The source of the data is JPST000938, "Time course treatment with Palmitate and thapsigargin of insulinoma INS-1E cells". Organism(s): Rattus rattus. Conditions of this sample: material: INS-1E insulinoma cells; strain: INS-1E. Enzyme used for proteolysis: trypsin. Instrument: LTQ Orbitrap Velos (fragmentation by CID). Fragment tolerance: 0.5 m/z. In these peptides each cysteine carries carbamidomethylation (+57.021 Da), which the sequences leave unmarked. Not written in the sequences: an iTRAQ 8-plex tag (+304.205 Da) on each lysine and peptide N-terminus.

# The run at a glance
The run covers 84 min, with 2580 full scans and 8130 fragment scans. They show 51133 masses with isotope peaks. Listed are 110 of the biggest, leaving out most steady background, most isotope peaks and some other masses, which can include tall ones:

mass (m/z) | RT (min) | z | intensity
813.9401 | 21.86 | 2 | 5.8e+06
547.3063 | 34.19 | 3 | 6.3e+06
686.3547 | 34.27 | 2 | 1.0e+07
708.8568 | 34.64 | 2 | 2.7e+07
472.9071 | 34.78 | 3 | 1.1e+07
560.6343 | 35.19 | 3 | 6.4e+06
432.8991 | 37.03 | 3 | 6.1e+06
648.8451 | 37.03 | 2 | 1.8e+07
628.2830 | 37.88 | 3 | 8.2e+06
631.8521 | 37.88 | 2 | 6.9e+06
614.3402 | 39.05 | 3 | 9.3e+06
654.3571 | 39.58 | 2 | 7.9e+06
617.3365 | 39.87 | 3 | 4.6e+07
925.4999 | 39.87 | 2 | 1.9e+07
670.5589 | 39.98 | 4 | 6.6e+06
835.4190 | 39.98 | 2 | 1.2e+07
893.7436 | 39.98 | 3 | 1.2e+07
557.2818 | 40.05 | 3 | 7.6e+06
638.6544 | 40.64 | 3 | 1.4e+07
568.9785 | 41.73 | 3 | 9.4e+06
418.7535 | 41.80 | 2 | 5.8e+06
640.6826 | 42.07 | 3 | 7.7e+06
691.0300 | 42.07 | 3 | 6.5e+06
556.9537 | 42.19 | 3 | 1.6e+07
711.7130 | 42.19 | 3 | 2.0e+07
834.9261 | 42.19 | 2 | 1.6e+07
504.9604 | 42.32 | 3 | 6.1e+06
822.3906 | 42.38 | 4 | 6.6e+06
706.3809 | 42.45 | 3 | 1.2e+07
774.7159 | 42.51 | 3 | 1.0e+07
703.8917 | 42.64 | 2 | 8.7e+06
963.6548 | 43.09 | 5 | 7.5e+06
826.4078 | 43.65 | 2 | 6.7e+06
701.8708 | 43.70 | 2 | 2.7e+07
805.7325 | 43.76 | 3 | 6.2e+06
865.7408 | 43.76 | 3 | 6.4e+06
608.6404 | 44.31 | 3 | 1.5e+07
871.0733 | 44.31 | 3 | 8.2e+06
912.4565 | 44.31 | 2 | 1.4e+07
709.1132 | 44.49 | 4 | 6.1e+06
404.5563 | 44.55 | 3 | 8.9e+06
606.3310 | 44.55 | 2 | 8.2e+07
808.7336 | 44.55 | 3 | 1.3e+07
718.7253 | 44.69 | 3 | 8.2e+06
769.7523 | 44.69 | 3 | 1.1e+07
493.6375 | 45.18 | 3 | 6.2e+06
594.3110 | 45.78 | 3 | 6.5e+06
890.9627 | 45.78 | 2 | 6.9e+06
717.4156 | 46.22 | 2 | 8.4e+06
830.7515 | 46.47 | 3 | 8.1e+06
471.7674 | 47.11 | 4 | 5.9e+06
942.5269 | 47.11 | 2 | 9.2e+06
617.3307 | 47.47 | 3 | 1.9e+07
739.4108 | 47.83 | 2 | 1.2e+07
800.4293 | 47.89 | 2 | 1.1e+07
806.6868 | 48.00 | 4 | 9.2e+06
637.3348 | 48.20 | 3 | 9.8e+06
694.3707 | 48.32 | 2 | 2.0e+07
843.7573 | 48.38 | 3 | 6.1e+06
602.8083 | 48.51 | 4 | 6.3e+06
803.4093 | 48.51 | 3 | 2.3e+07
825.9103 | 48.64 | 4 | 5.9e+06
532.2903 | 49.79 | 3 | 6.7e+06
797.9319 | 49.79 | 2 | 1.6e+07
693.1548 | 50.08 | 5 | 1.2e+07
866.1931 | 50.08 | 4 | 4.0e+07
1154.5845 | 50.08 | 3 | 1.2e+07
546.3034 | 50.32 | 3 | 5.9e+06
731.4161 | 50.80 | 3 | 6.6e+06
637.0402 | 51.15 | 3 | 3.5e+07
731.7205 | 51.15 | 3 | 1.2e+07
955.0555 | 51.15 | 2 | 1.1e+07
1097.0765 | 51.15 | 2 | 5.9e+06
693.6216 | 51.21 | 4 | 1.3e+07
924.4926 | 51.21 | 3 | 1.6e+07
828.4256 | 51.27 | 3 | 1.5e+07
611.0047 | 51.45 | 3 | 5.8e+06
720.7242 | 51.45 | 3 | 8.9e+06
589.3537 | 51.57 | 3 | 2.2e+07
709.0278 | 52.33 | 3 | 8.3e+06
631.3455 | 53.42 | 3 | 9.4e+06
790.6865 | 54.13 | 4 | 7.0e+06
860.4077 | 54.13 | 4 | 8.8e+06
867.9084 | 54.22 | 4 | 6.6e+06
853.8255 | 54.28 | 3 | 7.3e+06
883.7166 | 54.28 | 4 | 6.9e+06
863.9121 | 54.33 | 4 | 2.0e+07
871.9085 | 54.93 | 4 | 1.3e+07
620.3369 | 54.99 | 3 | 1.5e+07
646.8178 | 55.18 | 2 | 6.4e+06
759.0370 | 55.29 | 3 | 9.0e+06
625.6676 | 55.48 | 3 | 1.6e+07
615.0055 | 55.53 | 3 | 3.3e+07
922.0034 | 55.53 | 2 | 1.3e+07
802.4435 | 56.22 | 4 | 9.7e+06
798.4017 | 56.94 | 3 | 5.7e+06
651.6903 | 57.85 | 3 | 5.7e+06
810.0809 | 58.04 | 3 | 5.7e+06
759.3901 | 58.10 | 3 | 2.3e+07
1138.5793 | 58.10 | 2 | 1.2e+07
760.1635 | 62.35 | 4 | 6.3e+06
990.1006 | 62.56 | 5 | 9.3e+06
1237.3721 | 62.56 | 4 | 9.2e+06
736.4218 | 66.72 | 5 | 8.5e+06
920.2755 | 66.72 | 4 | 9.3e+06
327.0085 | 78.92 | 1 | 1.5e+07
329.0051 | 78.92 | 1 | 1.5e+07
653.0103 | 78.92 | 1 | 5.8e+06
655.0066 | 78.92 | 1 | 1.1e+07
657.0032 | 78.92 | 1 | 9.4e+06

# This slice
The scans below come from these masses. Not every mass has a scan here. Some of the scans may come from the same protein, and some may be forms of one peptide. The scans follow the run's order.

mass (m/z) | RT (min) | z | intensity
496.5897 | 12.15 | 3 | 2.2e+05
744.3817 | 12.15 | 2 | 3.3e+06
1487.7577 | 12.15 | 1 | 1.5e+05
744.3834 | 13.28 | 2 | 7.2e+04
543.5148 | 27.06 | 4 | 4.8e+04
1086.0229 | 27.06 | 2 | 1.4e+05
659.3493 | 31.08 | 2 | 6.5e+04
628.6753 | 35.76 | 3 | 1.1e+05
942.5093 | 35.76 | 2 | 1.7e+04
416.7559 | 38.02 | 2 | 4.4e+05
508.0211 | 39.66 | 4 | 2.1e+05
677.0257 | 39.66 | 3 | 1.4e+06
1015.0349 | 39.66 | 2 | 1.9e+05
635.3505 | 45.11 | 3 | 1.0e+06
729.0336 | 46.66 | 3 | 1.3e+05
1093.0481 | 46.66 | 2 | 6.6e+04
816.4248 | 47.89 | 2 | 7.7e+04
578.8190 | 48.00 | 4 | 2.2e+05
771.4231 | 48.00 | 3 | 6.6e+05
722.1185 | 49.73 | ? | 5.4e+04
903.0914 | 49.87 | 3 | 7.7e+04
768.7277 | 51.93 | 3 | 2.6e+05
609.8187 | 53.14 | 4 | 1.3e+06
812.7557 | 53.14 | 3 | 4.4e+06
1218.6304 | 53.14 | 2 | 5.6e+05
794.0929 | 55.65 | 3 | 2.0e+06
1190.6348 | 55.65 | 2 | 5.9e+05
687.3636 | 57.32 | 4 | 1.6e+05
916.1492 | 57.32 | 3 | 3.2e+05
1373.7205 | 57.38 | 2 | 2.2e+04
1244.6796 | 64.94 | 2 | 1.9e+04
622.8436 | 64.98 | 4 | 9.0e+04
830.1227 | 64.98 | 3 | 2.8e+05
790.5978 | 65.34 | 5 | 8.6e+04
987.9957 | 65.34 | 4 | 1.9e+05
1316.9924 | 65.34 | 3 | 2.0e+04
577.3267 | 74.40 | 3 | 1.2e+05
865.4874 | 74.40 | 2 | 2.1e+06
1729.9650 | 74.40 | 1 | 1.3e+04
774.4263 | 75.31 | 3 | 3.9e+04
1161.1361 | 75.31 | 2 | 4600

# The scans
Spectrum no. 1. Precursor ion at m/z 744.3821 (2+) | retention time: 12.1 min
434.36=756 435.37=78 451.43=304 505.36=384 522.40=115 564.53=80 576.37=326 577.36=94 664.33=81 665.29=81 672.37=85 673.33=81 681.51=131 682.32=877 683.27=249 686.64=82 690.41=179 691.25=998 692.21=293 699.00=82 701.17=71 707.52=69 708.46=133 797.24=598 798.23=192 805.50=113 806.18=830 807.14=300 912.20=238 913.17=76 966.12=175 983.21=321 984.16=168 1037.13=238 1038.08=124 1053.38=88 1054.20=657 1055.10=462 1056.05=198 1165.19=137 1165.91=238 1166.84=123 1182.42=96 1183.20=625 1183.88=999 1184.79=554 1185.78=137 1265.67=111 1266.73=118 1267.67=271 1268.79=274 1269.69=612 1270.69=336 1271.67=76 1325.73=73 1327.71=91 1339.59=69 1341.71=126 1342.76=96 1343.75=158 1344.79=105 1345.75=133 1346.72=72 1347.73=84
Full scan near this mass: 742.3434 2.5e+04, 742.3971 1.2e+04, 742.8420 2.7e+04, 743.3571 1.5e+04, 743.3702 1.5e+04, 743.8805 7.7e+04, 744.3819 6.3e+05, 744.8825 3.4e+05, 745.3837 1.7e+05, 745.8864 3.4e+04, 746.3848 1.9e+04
Putative peptide: EAADDCAK - secure
From: Stalled ribosome sensor GCN1 (Gcn1, F1LRI5, Rattus norvegicus)
Interpreted peaks: 434.36 is b1, 435.37 is b1 13C, 451.43 is y1, 505.36 is b2, 522.40 is y2, 576.37 is b3, 577.36 is b3 13C, 664.33 is y3-H2O, 665.29 is y3-NH3, 682.32 is y3, 683.27 is y3 13C, 691.25 is b4, 692.21 is b4 13C, 797.24 is y4, 798.23 is y4 13C, 806.18 is b5, 807.14 is b5 13C, 912.20 is y5, 913.17 is y5 13C, 966.12 is b6, 983.21 is y6, 984.16 is y6 13C, 1037.13 is b7, 1038.08 is b7 13C, 1054.20 is y7, 1055.10 is y7 13C

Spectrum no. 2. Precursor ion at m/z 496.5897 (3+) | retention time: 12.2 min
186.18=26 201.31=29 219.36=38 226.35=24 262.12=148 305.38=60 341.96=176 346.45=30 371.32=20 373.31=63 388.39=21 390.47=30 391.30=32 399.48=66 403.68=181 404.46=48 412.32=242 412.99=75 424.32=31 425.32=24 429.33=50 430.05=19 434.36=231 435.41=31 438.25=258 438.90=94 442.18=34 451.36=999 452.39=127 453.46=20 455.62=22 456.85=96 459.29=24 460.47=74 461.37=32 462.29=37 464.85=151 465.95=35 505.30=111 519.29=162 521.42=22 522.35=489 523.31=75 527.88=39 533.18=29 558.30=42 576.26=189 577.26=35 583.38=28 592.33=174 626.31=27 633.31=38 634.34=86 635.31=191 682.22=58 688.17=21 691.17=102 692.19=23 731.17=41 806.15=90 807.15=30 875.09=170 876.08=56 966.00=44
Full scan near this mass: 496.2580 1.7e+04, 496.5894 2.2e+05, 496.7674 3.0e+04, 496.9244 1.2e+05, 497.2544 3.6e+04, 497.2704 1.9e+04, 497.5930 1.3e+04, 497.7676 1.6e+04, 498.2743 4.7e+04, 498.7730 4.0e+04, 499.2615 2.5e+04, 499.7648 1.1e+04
The same neutral mass as scan 1, at another charge and at about the same time. Recurring here: scan 1's b2, b3, b4, b5, y1 and y2.
Putative peptide: EAADDCAK - secure
From: Stalled ribosome sensor GCN1 (Gcn1, F1LRI5, Rattus norvegicus)
Interpreted peaks: 341.96 is y3²⁺, 403.68 is b5²⁺, 434.36 is b1 or y1-NH3, 451.36 is y1, 452.39 is y1 13C, 456.85 is y5²⁺, 505.30 is b2, 522.35 is y2, 523.31 is y2 13C, 527.88 is y7²⁺, 558.30 is b3-H2O, 576.26 is b3, 577.26 is b3 13C, 691.17 is b4, 692.19 is b4 13C, 806.15 is b5, 807.15 is b5 13C

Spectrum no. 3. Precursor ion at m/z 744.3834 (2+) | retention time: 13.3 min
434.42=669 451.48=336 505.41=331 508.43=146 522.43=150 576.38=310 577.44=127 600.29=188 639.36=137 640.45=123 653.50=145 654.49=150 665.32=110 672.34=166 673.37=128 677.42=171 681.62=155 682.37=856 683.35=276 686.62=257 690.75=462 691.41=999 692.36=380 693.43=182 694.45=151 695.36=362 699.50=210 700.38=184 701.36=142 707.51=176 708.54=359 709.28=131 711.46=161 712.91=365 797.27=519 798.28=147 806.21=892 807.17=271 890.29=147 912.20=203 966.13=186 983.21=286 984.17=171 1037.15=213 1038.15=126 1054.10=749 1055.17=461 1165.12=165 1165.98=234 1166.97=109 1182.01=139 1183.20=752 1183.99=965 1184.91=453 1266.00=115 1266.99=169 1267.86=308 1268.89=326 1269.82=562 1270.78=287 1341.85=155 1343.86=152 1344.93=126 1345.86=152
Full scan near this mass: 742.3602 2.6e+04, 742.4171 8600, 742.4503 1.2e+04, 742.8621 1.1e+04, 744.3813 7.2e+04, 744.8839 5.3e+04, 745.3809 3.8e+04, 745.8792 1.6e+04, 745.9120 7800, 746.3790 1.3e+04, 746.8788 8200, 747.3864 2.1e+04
The same precursor as scan 1. The peaks in common include scan 1's b2, b3, b4, b5, y1, y2, y3 and y4.
Putative peptide: EAADDCAK - secure
From: Stalled ribosome sensor GCN1 (Gcn1, F1LRI5, Rattus norvegicus)
Interpreted peaks: 434.42 is b1, 451.48 is y1, 505.41 is b2, 522.43 is y2, 576.38 is b3, 577.44 is b3 13C, 665.32 is y3-NH3, 682.37 is y3, 683.35 is y3 13C, 691.41 is b4, 692.36 is b4 13C, 797.27 is y4, 798.28 is y4 13C, 806.21 is b5, 807.17 is b5 13C

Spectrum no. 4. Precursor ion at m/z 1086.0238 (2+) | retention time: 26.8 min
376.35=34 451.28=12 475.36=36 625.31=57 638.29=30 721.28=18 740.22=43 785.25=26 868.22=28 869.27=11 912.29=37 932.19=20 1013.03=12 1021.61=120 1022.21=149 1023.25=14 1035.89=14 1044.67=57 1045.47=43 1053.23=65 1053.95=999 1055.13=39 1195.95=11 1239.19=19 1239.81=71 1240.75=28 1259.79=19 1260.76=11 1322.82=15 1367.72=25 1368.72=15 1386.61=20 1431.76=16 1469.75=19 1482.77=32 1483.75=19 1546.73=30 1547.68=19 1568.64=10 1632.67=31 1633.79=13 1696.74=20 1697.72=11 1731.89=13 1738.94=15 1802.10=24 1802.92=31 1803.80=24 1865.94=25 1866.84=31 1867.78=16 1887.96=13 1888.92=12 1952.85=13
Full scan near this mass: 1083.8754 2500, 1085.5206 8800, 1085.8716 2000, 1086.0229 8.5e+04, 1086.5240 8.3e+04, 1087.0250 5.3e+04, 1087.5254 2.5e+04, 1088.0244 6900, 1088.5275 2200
Putative peptide: AVYM[+15.9949]M[+15.9949]PTEGDDSSK - secure
From: Ubiquitin carboxyl-terminal hydrolase 7 (Usp7, Q4VSI4, Rattus norvegicus)
Interpreted peaks: 376.35 is b1, 451.28 is y1, 475.36 is b2, 625.31 is y3, 638.29 is b3, 740.22 is y4, 785.25 is b4, 912.29 is y6, 932.19 is b5, 1546.73 is b11, 1547.68 is b11 13C, 1696.74 is y12, 1697.72 is y12 13C

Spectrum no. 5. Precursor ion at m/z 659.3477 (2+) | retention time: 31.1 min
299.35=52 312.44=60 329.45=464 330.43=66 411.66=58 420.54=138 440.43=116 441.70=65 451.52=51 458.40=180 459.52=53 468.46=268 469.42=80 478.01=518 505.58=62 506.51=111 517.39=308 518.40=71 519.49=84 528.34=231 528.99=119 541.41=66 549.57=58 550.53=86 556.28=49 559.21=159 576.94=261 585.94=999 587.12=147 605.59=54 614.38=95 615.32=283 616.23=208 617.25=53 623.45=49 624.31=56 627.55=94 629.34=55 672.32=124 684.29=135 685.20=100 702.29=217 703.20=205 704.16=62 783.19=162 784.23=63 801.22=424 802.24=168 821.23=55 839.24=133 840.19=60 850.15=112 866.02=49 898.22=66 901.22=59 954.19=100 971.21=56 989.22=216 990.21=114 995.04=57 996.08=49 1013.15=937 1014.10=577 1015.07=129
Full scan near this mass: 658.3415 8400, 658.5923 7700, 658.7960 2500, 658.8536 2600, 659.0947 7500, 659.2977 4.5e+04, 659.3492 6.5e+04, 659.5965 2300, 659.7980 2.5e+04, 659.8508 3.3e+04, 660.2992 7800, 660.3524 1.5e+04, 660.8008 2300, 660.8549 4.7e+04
Putative peptide: PDELTEPGR - probable
From: H6 homeo box 1 (Predicted), isoform CRA_b (Hmx1, A6IJZ9, Rattus norvegicus)
Interpreted peaks: 329.45 is y3, 517.39 is b2, 518.40 is b2 13C, 559.21 is y5, 672.32 is y6, 801.22 is y7, 802.24 is y7 13C

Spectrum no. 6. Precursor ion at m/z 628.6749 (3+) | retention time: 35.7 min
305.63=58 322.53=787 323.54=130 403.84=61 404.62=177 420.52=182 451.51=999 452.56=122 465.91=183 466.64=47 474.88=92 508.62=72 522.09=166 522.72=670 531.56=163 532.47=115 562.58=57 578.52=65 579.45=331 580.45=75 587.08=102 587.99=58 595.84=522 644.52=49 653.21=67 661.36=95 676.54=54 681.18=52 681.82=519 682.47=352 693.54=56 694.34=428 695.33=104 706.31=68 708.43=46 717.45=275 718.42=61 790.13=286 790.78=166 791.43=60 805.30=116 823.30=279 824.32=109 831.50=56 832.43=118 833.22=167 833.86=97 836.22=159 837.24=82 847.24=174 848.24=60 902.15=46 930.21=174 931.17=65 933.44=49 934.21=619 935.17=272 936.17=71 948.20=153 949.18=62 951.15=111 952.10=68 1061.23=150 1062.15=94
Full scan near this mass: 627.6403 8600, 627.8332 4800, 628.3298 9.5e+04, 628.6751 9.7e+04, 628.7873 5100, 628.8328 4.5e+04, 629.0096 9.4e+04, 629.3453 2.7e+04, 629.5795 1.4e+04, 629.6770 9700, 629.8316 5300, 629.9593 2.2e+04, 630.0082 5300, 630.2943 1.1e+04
Putative peptide: VQEGETIEDGAK - secure
From: Oxidized purine nucleoside triphosphate hydrolase (Nudt1, P53369, Rattus norvegicus)
Interpreted peaks: 451.51 is y1, 452.56 is y1 13C, 465.91 is b6-H2O²⁺, 474.88 is b6²⁺, 522.09 is y2 or b7-H2O²⁺, 531.56 is b7²⁺, 579.45 is y3, 580.45 is y3 13C, 595.84 is b8²⁺, 653.21 is b9²⁺, 661.36 is b3, 681.82 is b10²⁺, 694.34 is y4, 695.33 is y4 13C, 708.43 is b11-H2O²⁺, 717.45 is b11²⁺, 805.30 is y5-H2O, 823.30 is y5, 824.32 is y5 13C, 847.24 is b5, 848.24 is b5 13C, 948.20 is b6, 949.18 is b6 13C

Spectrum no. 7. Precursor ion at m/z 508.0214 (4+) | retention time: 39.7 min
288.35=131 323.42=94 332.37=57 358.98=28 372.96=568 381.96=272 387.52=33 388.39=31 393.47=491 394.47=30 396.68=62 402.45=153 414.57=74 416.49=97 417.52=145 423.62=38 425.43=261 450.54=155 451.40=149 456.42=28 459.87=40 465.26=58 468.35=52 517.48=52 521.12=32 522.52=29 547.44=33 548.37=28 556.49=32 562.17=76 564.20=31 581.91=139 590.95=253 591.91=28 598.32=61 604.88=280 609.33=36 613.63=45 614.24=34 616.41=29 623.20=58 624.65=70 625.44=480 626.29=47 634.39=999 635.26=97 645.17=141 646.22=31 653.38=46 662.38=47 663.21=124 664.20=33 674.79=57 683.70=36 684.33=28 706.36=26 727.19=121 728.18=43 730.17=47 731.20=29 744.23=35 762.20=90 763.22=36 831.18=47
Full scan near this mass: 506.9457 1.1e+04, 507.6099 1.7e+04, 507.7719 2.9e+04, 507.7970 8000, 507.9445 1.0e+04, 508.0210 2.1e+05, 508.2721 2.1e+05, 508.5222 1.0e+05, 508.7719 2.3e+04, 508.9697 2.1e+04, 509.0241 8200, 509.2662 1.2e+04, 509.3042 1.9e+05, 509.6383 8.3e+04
Putative peptide: GEATVSFDDPPSAK - secure
From: TATA-box binding protein associated factor 15 (Taf15, B2RYG5, Rattus norvegicus)
Interpreted peaks: 402.45 is y5²⁺, 562.17 is b3, 581.91 is y8-H2O²⁺, 590.95 is y8²⁺, 604.88 is b9-H2O²⁺, 609.33 is y3, 625.44 is y9-H2O²⁺, 634.39 is y9²⁺, 645.17 is b4-H2O, 646.22 is b4-H2O 13C, 663.21 is b4, 664.20 is b4 13C, 706.36 is y4, 762.20 is b5, 763.22 is b5 13C

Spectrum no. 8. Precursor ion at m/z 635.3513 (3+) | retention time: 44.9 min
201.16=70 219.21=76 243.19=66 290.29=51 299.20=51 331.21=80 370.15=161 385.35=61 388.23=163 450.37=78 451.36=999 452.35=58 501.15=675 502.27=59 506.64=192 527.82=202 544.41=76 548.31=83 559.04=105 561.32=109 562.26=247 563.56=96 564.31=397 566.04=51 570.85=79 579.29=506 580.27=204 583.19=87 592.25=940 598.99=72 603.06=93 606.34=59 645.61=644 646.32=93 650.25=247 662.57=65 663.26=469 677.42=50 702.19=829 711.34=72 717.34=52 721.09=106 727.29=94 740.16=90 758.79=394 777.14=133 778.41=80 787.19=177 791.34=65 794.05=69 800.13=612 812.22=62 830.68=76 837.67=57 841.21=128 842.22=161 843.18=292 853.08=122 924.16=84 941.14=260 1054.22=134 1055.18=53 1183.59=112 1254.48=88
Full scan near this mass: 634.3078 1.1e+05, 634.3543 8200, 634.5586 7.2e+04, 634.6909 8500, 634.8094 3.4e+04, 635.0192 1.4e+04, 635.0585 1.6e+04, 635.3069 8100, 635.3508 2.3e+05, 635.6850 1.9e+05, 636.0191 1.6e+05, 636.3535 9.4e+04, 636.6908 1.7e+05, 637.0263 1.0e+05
Putative peptide: EGDDGNKEK - favoured
From: Alpha-1-B glycoprotein like 1 (A1bgl1, F1LYQ4, Rattus norvegicus), if the peptide is right
Interpreted peaks: 451.36 is y1, 452.35 is y1 13C, 562.26 is y2-H2O, 564.31 is y4²⁺, 592.25 is y5²⁺, 606.34 is b3, 650.25 is y6²⁺, 663.26 is b7²⁺, 721.09 is b4, 778.41 is b5, 1183.59 is y5

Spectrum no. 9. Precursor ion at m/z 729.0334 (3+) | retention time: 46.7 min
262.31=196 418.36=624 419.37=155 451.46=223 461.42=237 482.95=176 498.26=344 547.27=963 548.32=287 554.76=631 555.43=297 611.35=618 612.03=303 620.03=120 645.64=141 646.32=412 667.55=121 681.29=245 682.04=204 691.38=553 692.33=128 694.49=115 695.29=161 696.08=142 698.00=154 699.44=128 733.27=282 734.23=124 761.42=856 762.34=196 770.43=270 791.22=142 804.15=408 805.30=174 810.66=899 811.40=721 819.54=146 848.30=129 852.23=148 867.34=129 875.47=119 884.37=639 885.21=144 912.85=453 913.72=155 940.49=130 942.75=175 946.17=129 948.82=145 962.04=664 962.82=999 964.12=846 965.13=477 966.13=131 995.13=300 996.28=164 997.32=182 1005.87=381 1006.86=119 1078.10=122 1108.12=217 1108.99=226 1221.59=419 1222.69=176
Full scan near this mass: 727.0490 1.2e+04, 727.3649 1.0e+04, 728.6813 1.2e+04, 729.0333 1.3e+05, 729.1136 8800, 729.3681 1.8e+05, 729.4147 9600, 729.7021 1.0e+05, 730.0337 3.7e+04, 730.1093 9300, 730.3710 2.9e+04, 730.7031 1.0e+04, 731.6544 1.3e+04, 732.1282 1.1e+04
Putative peptide: GVDSQGM[+15.9949]LLCASVEGVSR - secure
From: Tyrosine--tRNA ligase, cytoplasmic (Yars1, Q4KM49, Rattus norvegicus)
Interpreted peaks: 262.31 is y2, 418.36 is y4, 419.37 is y4 13C, 461.42 is b2, 482.95 is y9²⁺, 547.27 is y5, 611.35 is b9²⁺, 646.32 is y6, 691.38 is b10²⁺, 698.00 is y13²⁺, 733.27 is y7, 734.23 is y7 13C, 761.42 is b12-H2O²⁺ or y14²⁺, 770.43 is b12²⁺, 791.22 is b5, 804.15 is y8, 848.30 is b6, 875.47 is b14-H2O²⁺, 884.37 is b14²⁺, 912.85 is b15²⁺ or y17²⁺, 962.82 is b16²⁺, 1005.87 is b17²⁺, 1221.59 is b9, 1222.69 is b9 13C

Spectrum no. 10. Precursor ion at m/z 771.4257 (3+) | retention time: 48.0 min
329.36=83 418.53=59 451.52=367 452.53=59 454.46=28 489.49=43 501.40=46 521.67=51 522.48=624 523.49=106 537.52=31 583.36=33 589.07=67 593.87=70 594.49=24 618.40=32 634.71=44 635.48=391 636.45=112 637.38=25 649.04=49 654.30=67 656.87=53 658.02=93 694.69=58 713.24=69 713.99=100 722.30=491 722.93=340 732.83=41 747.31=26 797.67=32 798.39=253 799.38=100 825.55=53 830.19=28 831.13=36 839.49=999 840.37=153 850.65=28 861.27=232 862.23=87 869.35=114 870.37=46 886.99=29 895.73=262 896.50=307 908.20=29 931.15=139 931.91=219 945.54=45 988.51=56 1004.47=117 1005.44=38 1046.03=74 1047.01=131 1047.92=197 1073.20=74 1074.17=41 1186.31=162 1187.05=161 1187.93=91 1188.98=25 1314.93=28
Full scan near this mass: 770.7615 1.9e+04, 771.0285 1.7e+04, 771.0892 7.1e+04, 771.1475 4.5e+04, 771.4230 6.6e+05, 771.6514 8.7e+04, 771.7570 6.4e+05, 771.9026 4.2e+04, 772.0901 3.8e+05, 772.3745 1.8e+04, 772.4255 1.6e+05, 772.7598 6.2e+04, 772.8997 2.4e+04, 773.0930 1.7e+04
Putative peptide: LAEENPDLQEAYIAK - secure
From: Ganglioside-induced differentiation-associated protein 1 (Gdap1, D4A5X7, Rattus norvegicus)
Interpreted peaks: 451.52 is y1, 452.53 is y1 13C, 489.49 is b2, 522.48 is y2, 523.49 is y2 13C, 593.87 is b8²⁺, 635.48 is y3, 636.45 is y3 13C, 658.02 is b9²⁺, 722.30 is b10²⁺, 747.31 is b4, 798.39 is y4, 799.38 is y4 13C, 839.49 is b12²⁺, 861.27 is b5, 862.23 is b5 13C, 869.35 is y5, 870.37 is y5 13C, 886.99 is b13-H2O²⁺, 895.73 is b13²⁺, 931.91 is b14²⁺

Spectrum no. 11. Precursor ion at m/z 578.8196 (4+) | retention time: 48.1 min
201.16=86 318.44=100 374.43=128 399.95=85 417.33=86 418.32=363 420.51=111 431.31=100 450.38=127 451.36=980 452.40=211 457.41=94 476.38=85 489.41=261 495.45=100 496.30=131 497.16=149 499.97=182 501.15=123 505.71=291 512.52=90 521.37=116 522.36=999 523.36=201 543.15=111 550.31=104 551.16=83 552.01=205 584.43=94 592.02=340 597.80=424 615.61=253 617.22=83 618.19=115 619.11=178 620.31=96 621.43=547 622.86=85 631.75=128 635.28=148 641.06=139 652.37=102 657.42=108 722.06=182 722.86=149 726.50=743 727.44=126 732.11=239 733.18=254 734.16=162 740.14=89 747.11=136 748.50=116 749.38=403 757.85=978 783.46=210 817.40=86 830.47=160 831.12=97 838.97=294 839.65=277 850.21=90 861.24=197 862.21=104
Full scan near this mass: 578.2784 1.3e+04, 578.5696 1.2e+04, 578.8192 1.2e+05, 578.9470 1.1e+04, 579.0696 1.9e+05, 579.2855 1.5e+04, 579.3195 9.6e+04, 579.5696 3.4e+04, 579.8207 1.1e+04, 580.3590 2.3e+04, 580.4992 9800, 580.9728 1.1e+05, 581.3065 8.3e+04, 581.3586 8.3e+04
Same neutral mass as scan 10, at another charge and at about the same time. The peaks in common include scan 10's b2, y1 and y2.
Putative peptide: LAEENPDLQEAYIAK - secure
From: Ganglioside-induced differentiation-associated protein 1 (Gdap1, D4A5X7, Rattus norvegicus)
Interpreted peaks: 399.95 is y4²⁺, 418.32 is b1, 451.36 is y1, 452.40 is y1 13C, 489.41 is b2, 522.36 is y2, 523.36 is y2 13C, 726.50 is y10²⁺, 757.85 is b11²⁺, 783.46 is y11²⁺

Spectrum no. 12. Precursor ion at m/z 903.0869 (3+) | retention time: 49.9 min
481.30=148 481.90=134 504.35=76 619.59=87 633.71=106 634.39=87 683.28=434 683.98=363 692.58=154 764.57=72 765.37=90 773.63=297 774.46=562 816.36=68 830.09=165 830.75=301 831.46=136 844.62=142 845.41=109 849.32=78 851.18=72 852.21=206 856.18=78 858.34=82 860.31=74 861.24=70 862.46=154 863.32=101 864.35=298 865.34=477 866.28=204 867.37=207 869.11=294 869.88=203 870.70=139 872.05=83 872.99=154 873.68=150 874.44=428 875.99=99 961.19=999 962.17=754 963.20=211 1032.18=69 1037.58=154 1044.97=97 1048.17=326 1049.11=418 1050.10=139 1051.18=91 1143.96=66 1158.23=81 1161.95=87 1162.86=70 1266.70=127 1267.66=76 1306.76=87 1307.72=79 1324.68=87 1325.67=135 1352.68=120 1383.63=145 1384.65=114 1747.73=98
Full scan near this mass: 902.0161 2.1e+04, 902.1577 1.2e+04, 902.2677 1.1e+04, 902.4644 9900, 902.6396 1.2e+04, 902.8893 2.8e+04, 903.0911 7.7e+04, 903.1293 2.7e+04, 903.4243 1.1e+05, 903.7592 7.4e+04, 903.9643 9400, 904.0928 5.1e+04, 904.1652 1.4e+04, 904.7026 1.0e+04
Putative peptide: QADSCPYGTVYLSPPADTSW[+31.9898]R - outside chance
From: CREB-regulated transcription coactivator 1 (Crtc1, Q157S1, Rattus norvegicus), if the peptide is right
Interpreted peaks: 481.30 is y8²⁺, 683.28 is b10-H2O²⁺, 692.58 is b10²⁺, 764.57 is b11-H2O²⁺, 773.63 is b11²⁺, 830.75 is b12²⁺, 849.32 is b5-NH3, 864.35 is y7 or y15-NH3²⁺, 865.34 is b13-H2O²⁺ or b13-NH3²⁺, 872.99 is y15²⁺, 873.68 is b13²⁺, 961.19 is y8, 962.17 is y8 13C, 1044.97 is y18²⁺, 1048.17 is y9, 1158.23 is b19²⁺, 1383.63 is b10, 1384.65 is b10 13C

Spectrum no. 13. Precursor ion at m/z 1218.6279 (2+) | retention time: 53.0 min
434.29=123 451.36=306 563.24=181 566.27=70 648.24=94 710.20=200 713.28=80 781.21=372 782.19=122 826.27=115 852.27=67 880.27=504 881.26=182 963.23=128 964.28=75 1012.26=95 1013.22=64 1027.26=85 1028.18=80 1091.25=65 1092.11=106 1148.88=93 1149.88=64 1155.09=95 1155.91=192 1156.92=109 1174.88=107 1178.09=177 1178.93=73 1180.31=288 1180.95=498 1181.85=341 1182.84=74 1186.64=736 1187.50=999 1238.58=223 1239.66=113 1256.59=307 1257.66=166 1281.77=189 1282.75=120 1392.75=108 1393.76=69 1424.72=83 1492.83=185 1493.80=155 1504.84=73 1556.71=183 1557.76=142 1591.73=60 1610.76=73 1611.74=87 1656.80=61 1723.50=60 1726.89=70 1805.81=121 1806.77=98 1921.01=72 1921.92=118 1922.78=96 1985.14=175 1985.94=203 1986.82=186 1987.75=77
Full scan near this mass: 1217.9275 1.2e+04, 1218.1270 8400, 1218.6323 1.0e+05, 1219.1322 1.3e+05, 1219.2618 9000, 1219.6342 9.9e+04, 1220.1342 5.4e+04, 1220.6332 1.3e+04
Putative peptide: EEFAVM[+15.9949]QTPAGELFDK - secure
From: Stalled ribosome sensor GCN1 (Gcn1, F1LRI5, Rattus norvegicus)
Interpreted peaks: 434.29 is b1, 451.36 is y1, 563.24 is b2, 566.27 is y2, 710.20 is b3, 713.28 is y3, 781.21 is b4, 782.19 is b4 13C, 826.27 is y4, 852.27 is a5, 880.27 is b5, 881.26 is b5 13C, 1027.26 is b6, 1180.95 is y8, 1181.85 is y8 13C, 1238.58 is b8-H2O, 1239.66 is b8-H2O 13C, 1256.59 is b8, 1257.66 is b8 13C, 1281.77 is y9, 1282.75 is y9 13C, 1392.75 is y10-NH3, 1393.76 is y10-NH3 13C, 1424.72 is b10, 1556.71 is y11, 1557.76 is y11 13C, 1610.76 is b12, 1611.74 is b12 13C, 1726.89 is y13

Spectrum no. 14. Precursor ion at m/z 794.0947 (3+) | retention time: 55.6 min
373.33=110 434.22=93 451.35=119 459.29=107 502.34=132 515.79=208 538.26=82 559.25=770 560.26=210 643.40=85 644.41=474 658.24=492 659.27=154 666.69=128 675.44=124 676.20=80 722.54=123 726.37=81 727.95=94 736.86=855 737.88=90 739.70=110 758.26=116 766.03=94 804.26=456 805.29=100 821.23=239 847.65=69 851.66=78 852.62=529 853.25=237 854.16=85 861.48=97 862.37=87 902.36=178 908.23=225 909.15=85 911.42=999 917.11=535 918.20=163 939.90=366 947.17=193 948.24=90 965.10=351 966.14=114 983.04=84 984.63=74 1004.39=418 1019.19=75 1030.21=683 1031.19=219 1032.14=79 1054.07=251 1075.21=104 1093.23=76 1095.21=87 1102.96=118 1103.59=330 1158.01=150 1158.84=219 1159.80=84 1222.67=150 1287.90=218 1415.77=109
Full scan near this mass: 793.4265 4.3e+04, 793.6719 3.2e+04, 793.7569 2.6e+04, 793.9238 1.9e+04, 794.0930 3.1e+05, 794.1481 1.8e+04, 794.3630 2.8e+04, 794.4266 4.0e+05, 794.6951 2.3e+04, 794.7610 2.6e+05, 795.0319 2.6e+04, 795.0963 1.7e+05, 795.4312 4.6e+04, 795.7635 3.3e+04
Putative peptide: EELQLLQEQGSYVGEVVR - secure
From: 26S proteasome regulatory subunit 8 (Psmc5, P62198, Rattus norvegicus)
Interpreted peaks: 434.22 is b1, 502.34 is y4, 538.26 is y10-H2O²⁺, 559.25 is y5, 560.26 is y5 13C, 644.41 is b8²⁺, 658.24 is y6, 659.27 is y6 13C, 727.95 is b10-H2O²⁺, 736.86 is b10²⁺, 804.26 is b4, 805.29 is b4 13C, 821.23 is y7, 852.62 is y15²⁺ or b12-H2O²⁺, 902.36 is b13-H2O²⁺, 908.23 is y8, 909.15 is y8 13C, 911.42 is b13²⁺, 917.11 is b5, 918.20 is b5 13C, 939.90 is b14²⁺, 965.10 is y9 or y17-H2O²⁺, 1004.39 is b15²⁺, 1030.21 is b6, 1031.19 is b6 13C, 1054.07 is b16²⁺, 1093.23 is y10, 1103.59 is b17²⁺, 1415.77 is b9

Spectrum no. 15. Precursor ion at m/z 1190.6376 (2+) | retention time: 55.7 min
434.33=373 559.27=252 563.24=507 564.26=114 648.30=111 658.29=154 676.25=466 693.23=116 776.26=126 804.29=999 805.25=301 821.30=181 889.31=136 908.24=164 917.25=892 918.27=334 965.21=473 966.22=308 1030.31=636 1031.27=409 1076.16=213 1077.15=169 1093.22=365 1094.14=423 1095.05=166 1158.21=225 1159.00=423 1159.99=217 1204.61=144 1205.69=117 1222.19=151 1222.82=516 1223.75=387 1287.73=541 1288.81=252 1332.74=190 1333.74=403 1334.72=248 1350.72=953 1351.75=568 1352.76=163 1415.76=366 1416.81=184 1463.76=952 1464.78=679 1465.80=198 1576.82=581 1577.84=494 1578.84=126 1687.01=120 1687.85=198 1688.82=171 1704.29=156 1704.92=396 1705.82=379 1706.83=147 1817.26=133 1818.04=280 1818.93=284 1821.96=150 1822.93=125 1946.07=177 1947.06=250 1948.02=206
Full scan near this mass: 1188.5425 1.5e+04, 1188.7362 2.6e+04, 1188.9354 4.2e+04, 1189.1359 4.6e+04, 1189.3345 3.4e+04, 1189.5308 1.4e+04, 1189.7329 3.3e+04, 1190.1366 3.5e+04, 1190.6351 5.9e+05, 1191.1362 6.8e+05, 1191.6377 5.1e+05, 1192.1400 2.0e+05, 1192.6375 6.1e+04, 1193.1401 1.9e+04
The same neutral mass as scan 14, in a different charge state and at about the same time. Shared peaks include that scan's b1, b4, b9, y5, y7, y8 and y10.
Putative peptide: EELQLLQEQGSYVGEVVR - secure
From: 26S proteasome regulatory subunit 8 (Psmc5, P62198, Rattus norvegicus)
Interpreted peaks: 434.33 is b1, 559.27 is y5, 563.24 is b2, 564.26 is b2 13C, 648.30 is a3, 658.29 is y6 or b3-H2O, 676.25 is b3, 776.26 is a4, 804.29 is b4, 805.25 is b4 13C, 821.30 is y7, 908.24 is y8, 965.21 is y9 or y17-H2O²⁺, 1093.22 is y10, 1204.61 is y11-H2O, 1205.69 is y11-H2O 13C, 1222.82 is y11, 1223.75 is y11 13C, 1287.73 is b8, 1288.81 is b8 13C, 1332.74 is y12-H2O, 1350.72 is y12, 1351.75 is y12 13C, 1415.76 is b9, 1416.81 is b9 13C, 1463.76 is y13, 1464.78 is y13 13C, 1576.82 is y14, 1577.84 is y14 13C, 1687.01 is y15-H2O, 1687.85 is y15-NH3, 1688.82 is y15-NH3 13C, 1704.92 is y15, 1705.82 is y15 13C, 1818.04 is y16, 1818.93 is y16 13C, 1821.96 is b13, 1822.93 is b13 13C, 1947.06 is y17, 1948.02 is y17 13C

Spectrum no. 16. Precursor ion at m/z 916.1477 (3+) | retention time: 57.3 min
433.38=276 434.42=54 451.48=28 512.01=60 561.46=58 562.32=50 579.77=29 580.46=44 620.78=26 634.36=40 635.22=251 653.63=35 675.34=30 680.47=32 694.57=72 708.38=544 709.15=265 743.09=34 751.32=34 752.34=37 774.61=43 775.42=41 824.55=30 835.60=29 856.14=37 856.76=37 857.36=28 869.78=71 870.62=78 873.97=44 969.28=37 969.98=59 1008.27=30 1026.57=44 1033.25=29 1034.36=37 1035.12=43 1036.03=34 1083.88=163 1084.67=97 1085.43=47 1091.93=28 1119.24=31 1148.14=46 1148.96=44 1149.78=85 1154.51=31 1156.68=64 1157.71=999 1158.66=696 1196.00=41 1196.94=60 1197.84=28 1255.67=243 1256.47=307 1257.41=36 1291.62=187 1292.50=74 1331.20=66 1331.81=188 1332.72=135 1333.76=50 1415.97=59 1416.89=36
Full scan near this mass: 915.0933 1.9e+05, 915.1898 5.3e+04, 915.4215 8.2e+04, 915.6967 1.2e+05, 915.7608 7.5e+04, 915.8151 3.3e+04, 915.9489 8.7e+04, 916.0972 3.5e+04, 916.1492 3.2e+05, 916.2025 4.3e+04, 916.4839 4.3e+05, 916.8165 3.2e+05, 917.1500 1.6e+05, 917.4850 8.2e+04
Putative peptide: KAVDVFFPPEAQNDFPVAM[+15.9949] - secure
From: Clathrin heavy chain 1 (Cltc, P11442, Rattus norvegicus)
Interpreted peaks: 433.38 is y4, 434.42 is y4 13C, 580.46 is y5, 635.22 is b6²⁺, 708.38 is b7²⁺, 1083.88 is b14²⁺, 1157.71 is b15²⁺, 1255.67 is b17²⁺, 1291.62 is b18²⁺, 1331.81 is y12, 1332.72 is y12 13C, 1415.97 is b7, 1416.89 is b7 13C

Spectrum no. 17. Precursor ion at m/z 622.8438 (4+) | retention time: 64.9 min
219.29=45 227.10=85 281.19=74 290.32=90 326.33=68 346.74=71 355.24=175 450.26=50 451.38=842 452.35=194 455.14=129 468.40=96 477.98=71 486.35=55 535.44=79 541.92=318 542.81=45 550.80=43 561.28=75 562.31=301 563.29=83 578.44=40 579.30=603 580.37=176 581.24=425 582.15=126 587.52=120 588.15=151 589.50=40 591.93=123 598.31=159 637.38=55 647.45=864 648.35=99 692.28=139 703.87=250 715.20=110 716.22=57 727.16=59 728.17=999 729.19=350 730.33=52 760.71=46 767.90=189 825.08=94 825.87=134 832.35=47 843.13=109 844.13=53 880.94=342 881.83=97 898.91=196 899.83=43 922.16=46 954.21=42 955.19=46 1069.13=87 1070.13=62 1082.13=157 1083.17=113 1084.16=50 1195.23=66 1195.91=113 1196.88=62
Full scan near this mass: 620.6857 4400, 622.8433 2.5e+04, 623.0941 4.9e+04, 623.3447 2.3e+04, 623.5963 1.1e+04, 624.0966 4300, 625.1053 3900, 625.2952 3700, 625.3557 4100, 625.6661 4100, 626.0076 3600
Putative peptide: FEFPEQLPLDEFLQK - secure
From: Ubiquitin carboxyl-terminal hydrolase 7 (Usp7, Q4VSI4, Rattus norvegicus)
Interpreted peaks: 290.32 is y2²⁺, 346.74 is y3²⁺, 451.38 is y1, 561.28 is y2-H2O, 562.31 is y2-NH3, 563.29 is y2-NH3 13C, 579.30 is y2, 580.37 is y2 13C, 581.24 is b2, 582.15 is b2 13C, 598.31 is b7²⁺, 647.45 is y8²⁺, 692.28 is y3, 703.87 is y9²⁺ or b9²⁺, 728.17 is b3, 729.19 is b3 13C, 767.90 is y10²⁺, 825.87 is b11²⁺, 832.35 is y11²⁺, 880.94 is y12²⁺, 898.91 is b12²⁺

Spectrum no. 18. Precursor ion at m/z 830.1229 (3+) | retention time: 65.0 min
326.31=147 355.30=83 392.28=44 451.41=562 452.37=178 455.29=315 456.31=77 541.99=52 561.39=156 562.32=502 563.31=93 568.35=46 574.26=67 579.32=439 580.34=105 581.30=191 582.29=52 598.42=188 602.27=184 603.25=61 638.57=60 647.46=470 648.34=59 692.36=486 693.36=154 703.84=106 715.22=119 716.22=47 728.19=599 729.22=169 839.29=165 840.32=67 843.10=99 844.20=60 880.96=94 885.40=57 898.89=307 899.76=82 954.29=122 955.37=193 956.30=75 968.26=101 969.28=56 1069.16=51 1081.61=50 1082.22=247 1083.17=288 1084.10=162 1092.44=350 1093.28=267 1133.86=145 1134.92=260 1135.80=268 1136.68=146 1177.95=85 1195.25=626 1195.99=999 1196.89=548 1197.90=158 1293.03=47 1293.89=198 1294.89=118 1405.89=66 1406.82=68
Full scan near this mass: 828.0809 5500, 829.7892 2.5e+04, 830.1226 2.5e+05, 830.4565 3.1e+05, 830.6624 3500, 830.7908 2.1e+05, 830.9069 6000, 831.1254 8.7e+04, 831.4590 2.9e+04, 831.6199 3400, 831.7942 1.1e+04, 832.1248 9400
The same neutral mass as scan 17, in a different charge state and at about the same time. Recurring here: that scan's b3, b7²⁺, b12²⁺, y1, y2, y3, y8²⁺ and y12²⁺.
Putative peptide: FEFPEQLPLDEFLQK - secure
From: Ubiquitin carboxyl-terminal hydrolase 7 (Usp7, Q4VSI4, Rattus norvegicus)
Interpreted peaks: 451.41 is y1, 561.39 is y2-H2O, 562.32 is y2-NH3, 563.31 is y2-NH3 13C, 579.32 is y2, 580.34 is y2 13C, 581.30 is b2, 582.29 is b2 13C, 598.42 is b7²⁺, 647.46 is y8²⁺, 692.36 is y3, 693.36 is y3 13C, 703.84 is y9²⁺ or b9²⁺, 728.19 is b3, 729.22 is b3 13C, 839.29 is y4, 840.32 is y4 13C, 880.96 is y12²⁺, 898.89 is b12²⁺, 954.29 is b5 or y13²⁺, 955.37 is b13²⁺, 1293.89 is y8, 1294.89 is y8 13C, 1405.89 is b9, 1406.82 is y9

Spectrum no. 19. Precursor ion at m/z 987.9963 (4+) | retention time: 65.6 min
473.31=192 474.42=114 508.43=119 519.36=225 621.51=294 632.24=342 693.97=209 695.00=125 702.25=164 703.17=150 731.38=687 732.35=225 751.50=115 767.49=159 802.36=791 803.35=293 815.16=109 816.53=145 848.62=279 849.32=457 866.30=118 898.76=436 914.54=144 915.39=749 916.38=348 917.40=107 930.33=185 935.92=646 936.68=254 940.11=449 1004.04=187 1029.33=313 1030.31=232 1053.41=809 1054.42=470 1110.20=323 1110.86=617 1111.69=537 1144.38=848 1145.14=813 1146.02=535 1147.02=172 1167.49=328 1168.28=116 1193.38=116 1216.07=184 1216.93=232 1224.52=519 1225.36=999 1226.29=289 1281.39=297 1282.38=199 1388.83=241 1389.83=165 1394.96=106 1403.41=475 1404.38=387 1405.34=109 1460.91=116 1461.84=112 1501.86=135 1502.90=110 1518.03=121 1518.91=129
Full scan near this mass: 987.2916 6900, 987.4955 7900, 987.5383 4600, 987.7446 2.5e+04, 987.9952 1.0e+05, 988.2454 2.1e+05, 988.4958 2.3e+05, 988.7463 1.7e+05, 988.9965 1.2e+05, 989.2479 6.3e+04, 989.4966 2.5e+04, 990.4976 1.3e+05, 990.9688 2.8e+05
Putative peptide: VDIVAINDPFIDLNYM[+15.9949]VYM[+15.9949]FQYDSTHGK - secure
From: Glyceraldehyde-3-phosphate dehydrogenase (Gapdh, P04797, Rattus norvegicus)
Interpreted peaks: 508.43 is y2, 519.36 is b2, 632.24 is b3, 693.97 is y9²⁺, 731.38 is b4, 732.35 is b4 13C, 767.49 is y10²⁺, 802.36 is b5, 803.35 is b5 13C, 915.39 is b6, 916.38 is b6 13C, 935.92 is y20³⁺, 1004.04 is b15²⁺, 1029.33 is b7, 1030.31 is b7 13C, 1053.41 is y14²⁺, 1110.86 is y15²⁺, 1144.38 is b8 or y26³⁺, 1167.49 is y16²⁺, 1224.52 is y17²⁺, 1281.39 is y18²⁺, 1388.83 is b10, 1389.83 is b10 13C, 1403.41 is y20²⁺, 1460.91 is y21²⁺, 1501.86 is b11, 1502.90 is b11 13C, 1518.03 is y22²⁺

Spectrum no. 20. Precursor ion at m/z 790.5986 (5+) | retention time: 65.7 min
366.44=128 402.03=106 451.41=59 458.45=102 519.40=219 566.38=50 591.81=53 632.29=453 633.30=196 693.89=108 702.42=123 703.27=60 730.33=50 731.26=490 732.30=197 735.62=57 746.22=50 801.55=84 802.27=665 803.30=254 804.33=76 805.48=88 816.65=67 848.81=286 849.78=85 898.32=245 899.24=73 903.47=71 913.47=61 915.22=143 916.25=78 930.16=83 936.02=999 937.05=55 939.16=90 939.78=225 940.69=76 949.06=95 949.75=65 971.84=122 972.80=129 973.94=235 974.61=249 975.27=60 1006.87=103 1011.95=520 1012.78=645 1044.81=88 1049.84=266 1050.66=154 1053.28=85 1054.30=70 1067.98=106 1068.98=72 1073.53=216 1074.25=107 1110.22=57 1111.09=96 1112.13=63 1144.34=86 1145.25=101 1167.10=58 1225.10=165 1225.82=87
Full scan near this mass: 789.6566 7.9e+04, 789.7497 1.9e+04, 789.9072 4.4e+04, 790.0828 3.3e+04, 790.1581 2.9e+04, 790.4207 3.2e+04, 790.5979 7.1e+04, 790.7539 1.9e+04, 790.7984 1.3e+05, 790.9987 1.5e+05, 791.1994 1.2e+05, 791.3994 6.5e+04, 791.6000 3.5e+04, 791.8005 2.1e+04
The same neutral mass as scan 19, in a different charge state and at about the same time. Recurring here: scan 19's b3, b4, b5, b6, y9²⁺, y14²⁺, y16²⁺ and y20³⁺.
Putative peptide: VDIVAINDPFIDLNYM[+15.9949]VYM[+15.9949]FQYDSTHGK - secure
From: Glyceraldehyde-3-phosphate dehydrogenase (Gapdh, P04797, Rattus norvegicus)
Interpreted peaks: 632.29 is b3, 633.30 is b3 13C, 693.89 is y9²⁺, 731.26 is b4, 732.30 is b4 13C, 746.22 is y4, 802.27 is b5, 803.30 is b5 13C, 816.65 is y17³⁺, 903.47 is y19³⁺, 913.47 is b14-H2O²⁺, 915.22 is b6, 916.25 is b6 13C, 936.02 is y20³⁺, 971.84 is y13²⁺, 1011.95 is y22³⁺, 1049.84 is y23³⁺, 1053.28 is y14²⁺, 1073.53 is y24³⁺, 1110.22 is y15²⁺, 1144.34 is b8 or y26³⁺, 1167.10 is y16²⁺

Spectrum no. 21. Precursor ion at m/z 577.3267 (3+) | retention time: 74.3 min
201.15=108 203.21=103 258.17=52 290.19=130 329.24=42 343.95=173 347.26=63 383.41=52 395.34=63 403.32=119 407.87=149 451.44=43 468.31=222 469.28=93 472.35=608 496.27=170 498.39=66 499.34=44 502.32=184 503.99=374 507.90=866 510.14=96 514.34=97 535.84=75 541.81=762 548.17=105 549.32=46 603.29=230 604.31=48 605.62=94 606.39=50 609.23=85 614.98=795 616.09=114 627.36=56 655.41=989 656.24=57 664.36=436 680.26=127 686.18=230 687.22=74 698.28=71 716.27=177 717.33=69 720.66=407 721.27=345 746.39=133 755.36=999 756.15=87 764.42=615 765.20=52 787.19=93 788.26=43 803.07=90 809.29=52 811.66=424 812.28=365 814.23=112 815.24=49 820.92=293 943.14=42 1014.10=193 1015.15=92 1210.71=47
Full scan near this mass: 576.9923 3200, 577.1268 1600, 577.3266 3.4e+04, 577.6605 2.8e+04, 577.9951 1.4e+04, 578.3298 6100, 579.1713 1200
Putative peptide: YFAQEALTVLSLA - secure
From: a variant or close relative of Protein phosphatase 2 scaffold subunit A alpha (Ppp2r1a, A0ABK0M661, Rattus norvegicus)
Interpreted peaks: 203.21 is y2, 290.19 is y3, 403.32 is y4, 407.87 is b4²⁺, 468.31 is b1, 469.28 is b1 13C, 472.35 is b5²⁺, 502.32 is y5, 507.90 is b6²⁺, 603.29 is y6, 604.31 is y6 13C, 605.62 is b8-H2O²⁺, 614.98 is b8²⁺, 655.41 is b9-H2O²⁺, 664.36 is b9²⁺, 686.18 is b3, 687.22 is b3 13C, 698.28 is y7-H2O, 716.27 is y7, 717.33 is y7 13C, 720.66 is b10²⁺, 755.36 is b11-H2O²⁺, 764.42 is b11²⁺, 787.19 is y8, 788.26 is y8 13C, 814.23 is b4, 815.24 is b4 13C, 820.92 is b12²⁺

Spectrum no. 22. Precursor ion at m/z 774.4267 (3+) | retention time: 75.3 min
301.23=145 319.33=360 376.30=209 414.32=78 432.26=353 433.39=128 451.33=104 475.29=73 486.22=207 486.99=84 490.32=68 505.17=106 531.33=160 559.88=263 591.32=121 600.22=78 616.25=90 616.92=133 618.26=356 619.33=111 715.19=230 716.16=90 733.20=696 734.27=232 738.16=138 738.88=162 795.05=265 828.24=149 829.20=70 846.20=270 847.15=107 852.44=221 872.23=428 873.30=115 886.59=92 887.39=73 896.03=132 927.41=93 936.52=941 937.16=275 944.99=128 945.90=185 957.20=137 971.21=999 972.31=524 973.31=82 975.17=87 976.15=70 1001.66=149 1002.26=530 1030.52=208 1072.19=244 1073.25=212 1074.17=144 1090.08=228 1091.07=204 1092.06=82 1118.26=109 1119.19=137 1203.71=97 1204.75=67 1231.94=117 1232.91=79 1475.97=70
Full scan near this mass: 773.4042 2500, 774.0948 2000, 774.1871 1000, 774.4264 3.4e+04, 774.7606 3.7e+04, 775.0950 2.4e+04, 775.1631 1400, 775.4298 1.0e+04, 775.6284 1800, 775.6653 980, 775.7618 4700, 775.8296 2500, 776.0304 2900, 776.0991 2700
Putative peptide: ANTPALVFLDEIDSVLGSR - secure
From: ATPase family gene 2 protein homolog B (Afg2b, D4A2B7, Rattus norvegicus)
Interpreted peaks: 319.33 is y3, 432.26 is y4, 433.39 is y4 13C, 490.32 is b2, 531.33 is y5, 591.32 is b3, 600.22 is y6-H2O, 616.25 is b9²⁺, 618.26 is y6, 619.33 is y6 13C, 715.19 is y7-H2O, 716.16 is y7-H2O 13C, 733.20 is y7, 734.27 is y7 13C, 738.16 is b11²⁺, 795.05 is b12²⁺, 828.24 is y8-H2O, 846.20 is y8, 847.15 is y8 13C, 852.44 is b13²⁺, 872.23 is b6, 873.30 is b6 13C, 896.03 is b14²⁺, 936.52 is b15-H2O²⁺, 945.90 is b15²⁺, 971.21 is b7, 972.31 is b7 13C, 975.17 is y9, 1002.26 is b16²⁺, 1030.52 is b17²⁺

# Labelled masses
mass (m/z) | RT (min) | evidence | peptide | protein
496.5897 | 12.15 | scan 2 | EAADDCAK | Gcn1
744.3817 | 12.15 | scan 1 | EAADDCAK | Gcn1
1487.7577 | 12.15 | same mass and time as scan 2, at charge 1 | EAADDCAK | Gcn1
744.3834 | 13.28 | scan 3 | EAADDCAK | Gcn1
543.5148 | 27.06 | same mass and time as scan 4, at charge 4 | AVYM[+15.9949]M[+15.9949]PTEGDDSSK | Usp7
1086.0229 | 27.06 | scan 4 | AVYM[+15.9949]M[+15.9949]PTEGDDSSK | Usp7
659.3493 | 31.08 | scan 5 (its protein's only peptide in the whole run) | PDELTEPGR | Hmx1 (rests on one peptide)
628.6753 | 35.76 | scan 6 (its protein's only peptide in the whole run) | VQEGETIEDGAK | Nudt1 (rests on one peptide)
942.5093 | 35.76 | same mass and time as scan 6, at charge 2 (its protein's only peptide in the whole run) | VQEGETIEDGAK | Nudt1 (rests on one peptide)
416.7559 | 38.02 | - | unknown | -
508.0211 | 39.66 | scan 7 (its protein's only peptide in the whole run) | GEATVSFDDPPSAK | Taf15 (rests on one peptide)
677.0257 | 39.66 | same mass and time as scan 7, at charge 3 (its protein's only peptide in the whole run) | GEATVSFDDPPSAK | Taf15 (rests on one peptide)
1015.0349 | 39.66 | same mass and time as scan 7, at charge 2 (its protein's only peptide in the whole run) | GEATVSFDDPPSAK | Taf15 (rests on one peptide)
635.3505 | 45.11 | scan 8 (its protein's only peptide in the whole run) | EGDDGNKEK (uncertain) | A1bgl1, if the peptide is right (rests on one peptide)
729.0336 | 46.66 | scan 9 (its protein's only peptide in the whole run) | GVDSQGM[+15.9949]LLCASVEGVSR | Yars1 (rests on one peptide)
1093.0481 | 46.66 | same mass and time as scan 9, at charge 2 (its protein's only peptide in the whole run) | GVDSQGM[+15.9949]LLCASVEGVSR | Yars1 (rests on one peptide)
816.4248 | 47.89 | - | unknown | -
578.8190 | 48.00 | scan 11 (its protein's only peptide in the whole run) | LAEENPDLQEAYIAK | Gdap1 (rests on one peptide)
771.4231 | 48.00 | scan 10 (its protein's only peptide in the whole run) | LAEENPDLQEAYIAK | Gdap1 (rests on one peptide)
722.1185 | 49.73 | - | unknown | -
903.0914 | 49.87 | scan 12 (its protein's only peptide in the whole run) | QADSCPYGTVYLSPPADTSW[+31.9898]R (only a guess) | Crtc1, if the peptide is right (rests on one peptide)
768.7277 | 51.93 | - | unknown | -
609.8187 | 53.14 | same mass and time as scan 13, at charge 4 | EEFAVM[+15.9949]QTPAGELFDK | Gcn1
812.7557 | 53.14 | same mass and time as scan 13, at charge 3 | EEFAVM[+15.9949]QTPAGELFDK | Gcn1
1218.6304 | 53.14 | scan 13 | EEFAVM[+15.9949]QTPAGELFDK | Gcn1
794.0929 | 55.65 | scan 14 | EELQLLQEQGSYVGEVVR | Psmc5
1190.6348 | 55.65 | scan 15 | EELQLLQEQGSYVGEVVR | Psmc5
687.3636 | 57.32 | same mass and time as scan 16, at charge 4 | KAVDVFFPPEAQNDFPVAM[+15.9949] | Cltc
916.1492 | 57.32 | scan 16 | KAVDVFFPPEAQNDFPVAM[+15.9949] | Cltc
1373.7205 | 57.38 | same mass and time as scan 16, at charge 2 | KAVDVFFPPEAQNDFPVAM[+15.9949] | Cltc
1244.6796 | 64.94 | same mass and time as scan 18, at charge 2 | FEFPEQLPLDEFLQK | Usp7
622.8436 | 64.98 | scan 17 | FEFPEQLPLDEFLQK | Usp7
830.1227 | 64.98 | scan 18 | FEFPEQLPLDEFLQK | Usp7
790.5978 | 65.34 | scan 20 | VDIVAINDPFIDLNYM[+15.9949]VYM[+15.9949]FQYDSTHGK | Gapdh
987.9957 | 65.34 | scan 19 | VDIVAINDPFIDLNYM[+15.9949]VYM[+15.9949]FQYDSTHGK | Gapdh
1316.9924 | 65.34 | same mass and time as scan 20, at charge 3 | VDIVAINDPFIDLNYM[+15.9949]VYM[+15.9949]FQYDSTHGK | Gapdh
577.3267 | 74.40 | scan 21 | YFAQEALTVLSLA | a variant or close relative of Ppp2r1a
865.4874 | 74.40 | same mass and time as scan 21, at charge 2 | YFAQEALTVLSLA | a variant or close relative of Ppp2r1a
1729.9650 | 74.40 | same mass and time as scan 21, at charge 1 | YFAQEALTVLSLA | a variant or close relative of Ppp2r1a
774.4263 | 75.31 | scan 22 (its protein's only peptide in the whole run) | ANTPALVFLDEIDSVLGSR | Afg2b (rests on one peptide)
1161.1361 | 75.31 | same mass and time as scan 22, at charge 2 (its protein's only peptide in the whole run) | ANTPALVFLDEIDSVLGSR | Afg2b (rests on one peptide)

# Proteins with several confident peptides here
- Scans 1, 2, 3 and 13: 2 peptides of Stalled ribosome sensor GCN1 (Gcn1, F1LRI5, Rattus norvegicus). These scans cover residues 761-776 and 1477-1484 of its 2671 residues.
- Scans 4, 17 and 18: 2 peptides of Ubiquitin carboxyl-terminal hydrolase 7 (Usp7, Q4VSI4, Rattus norvegicus). These scans cover residues 242-255 and 426-440 of its 1103 residues.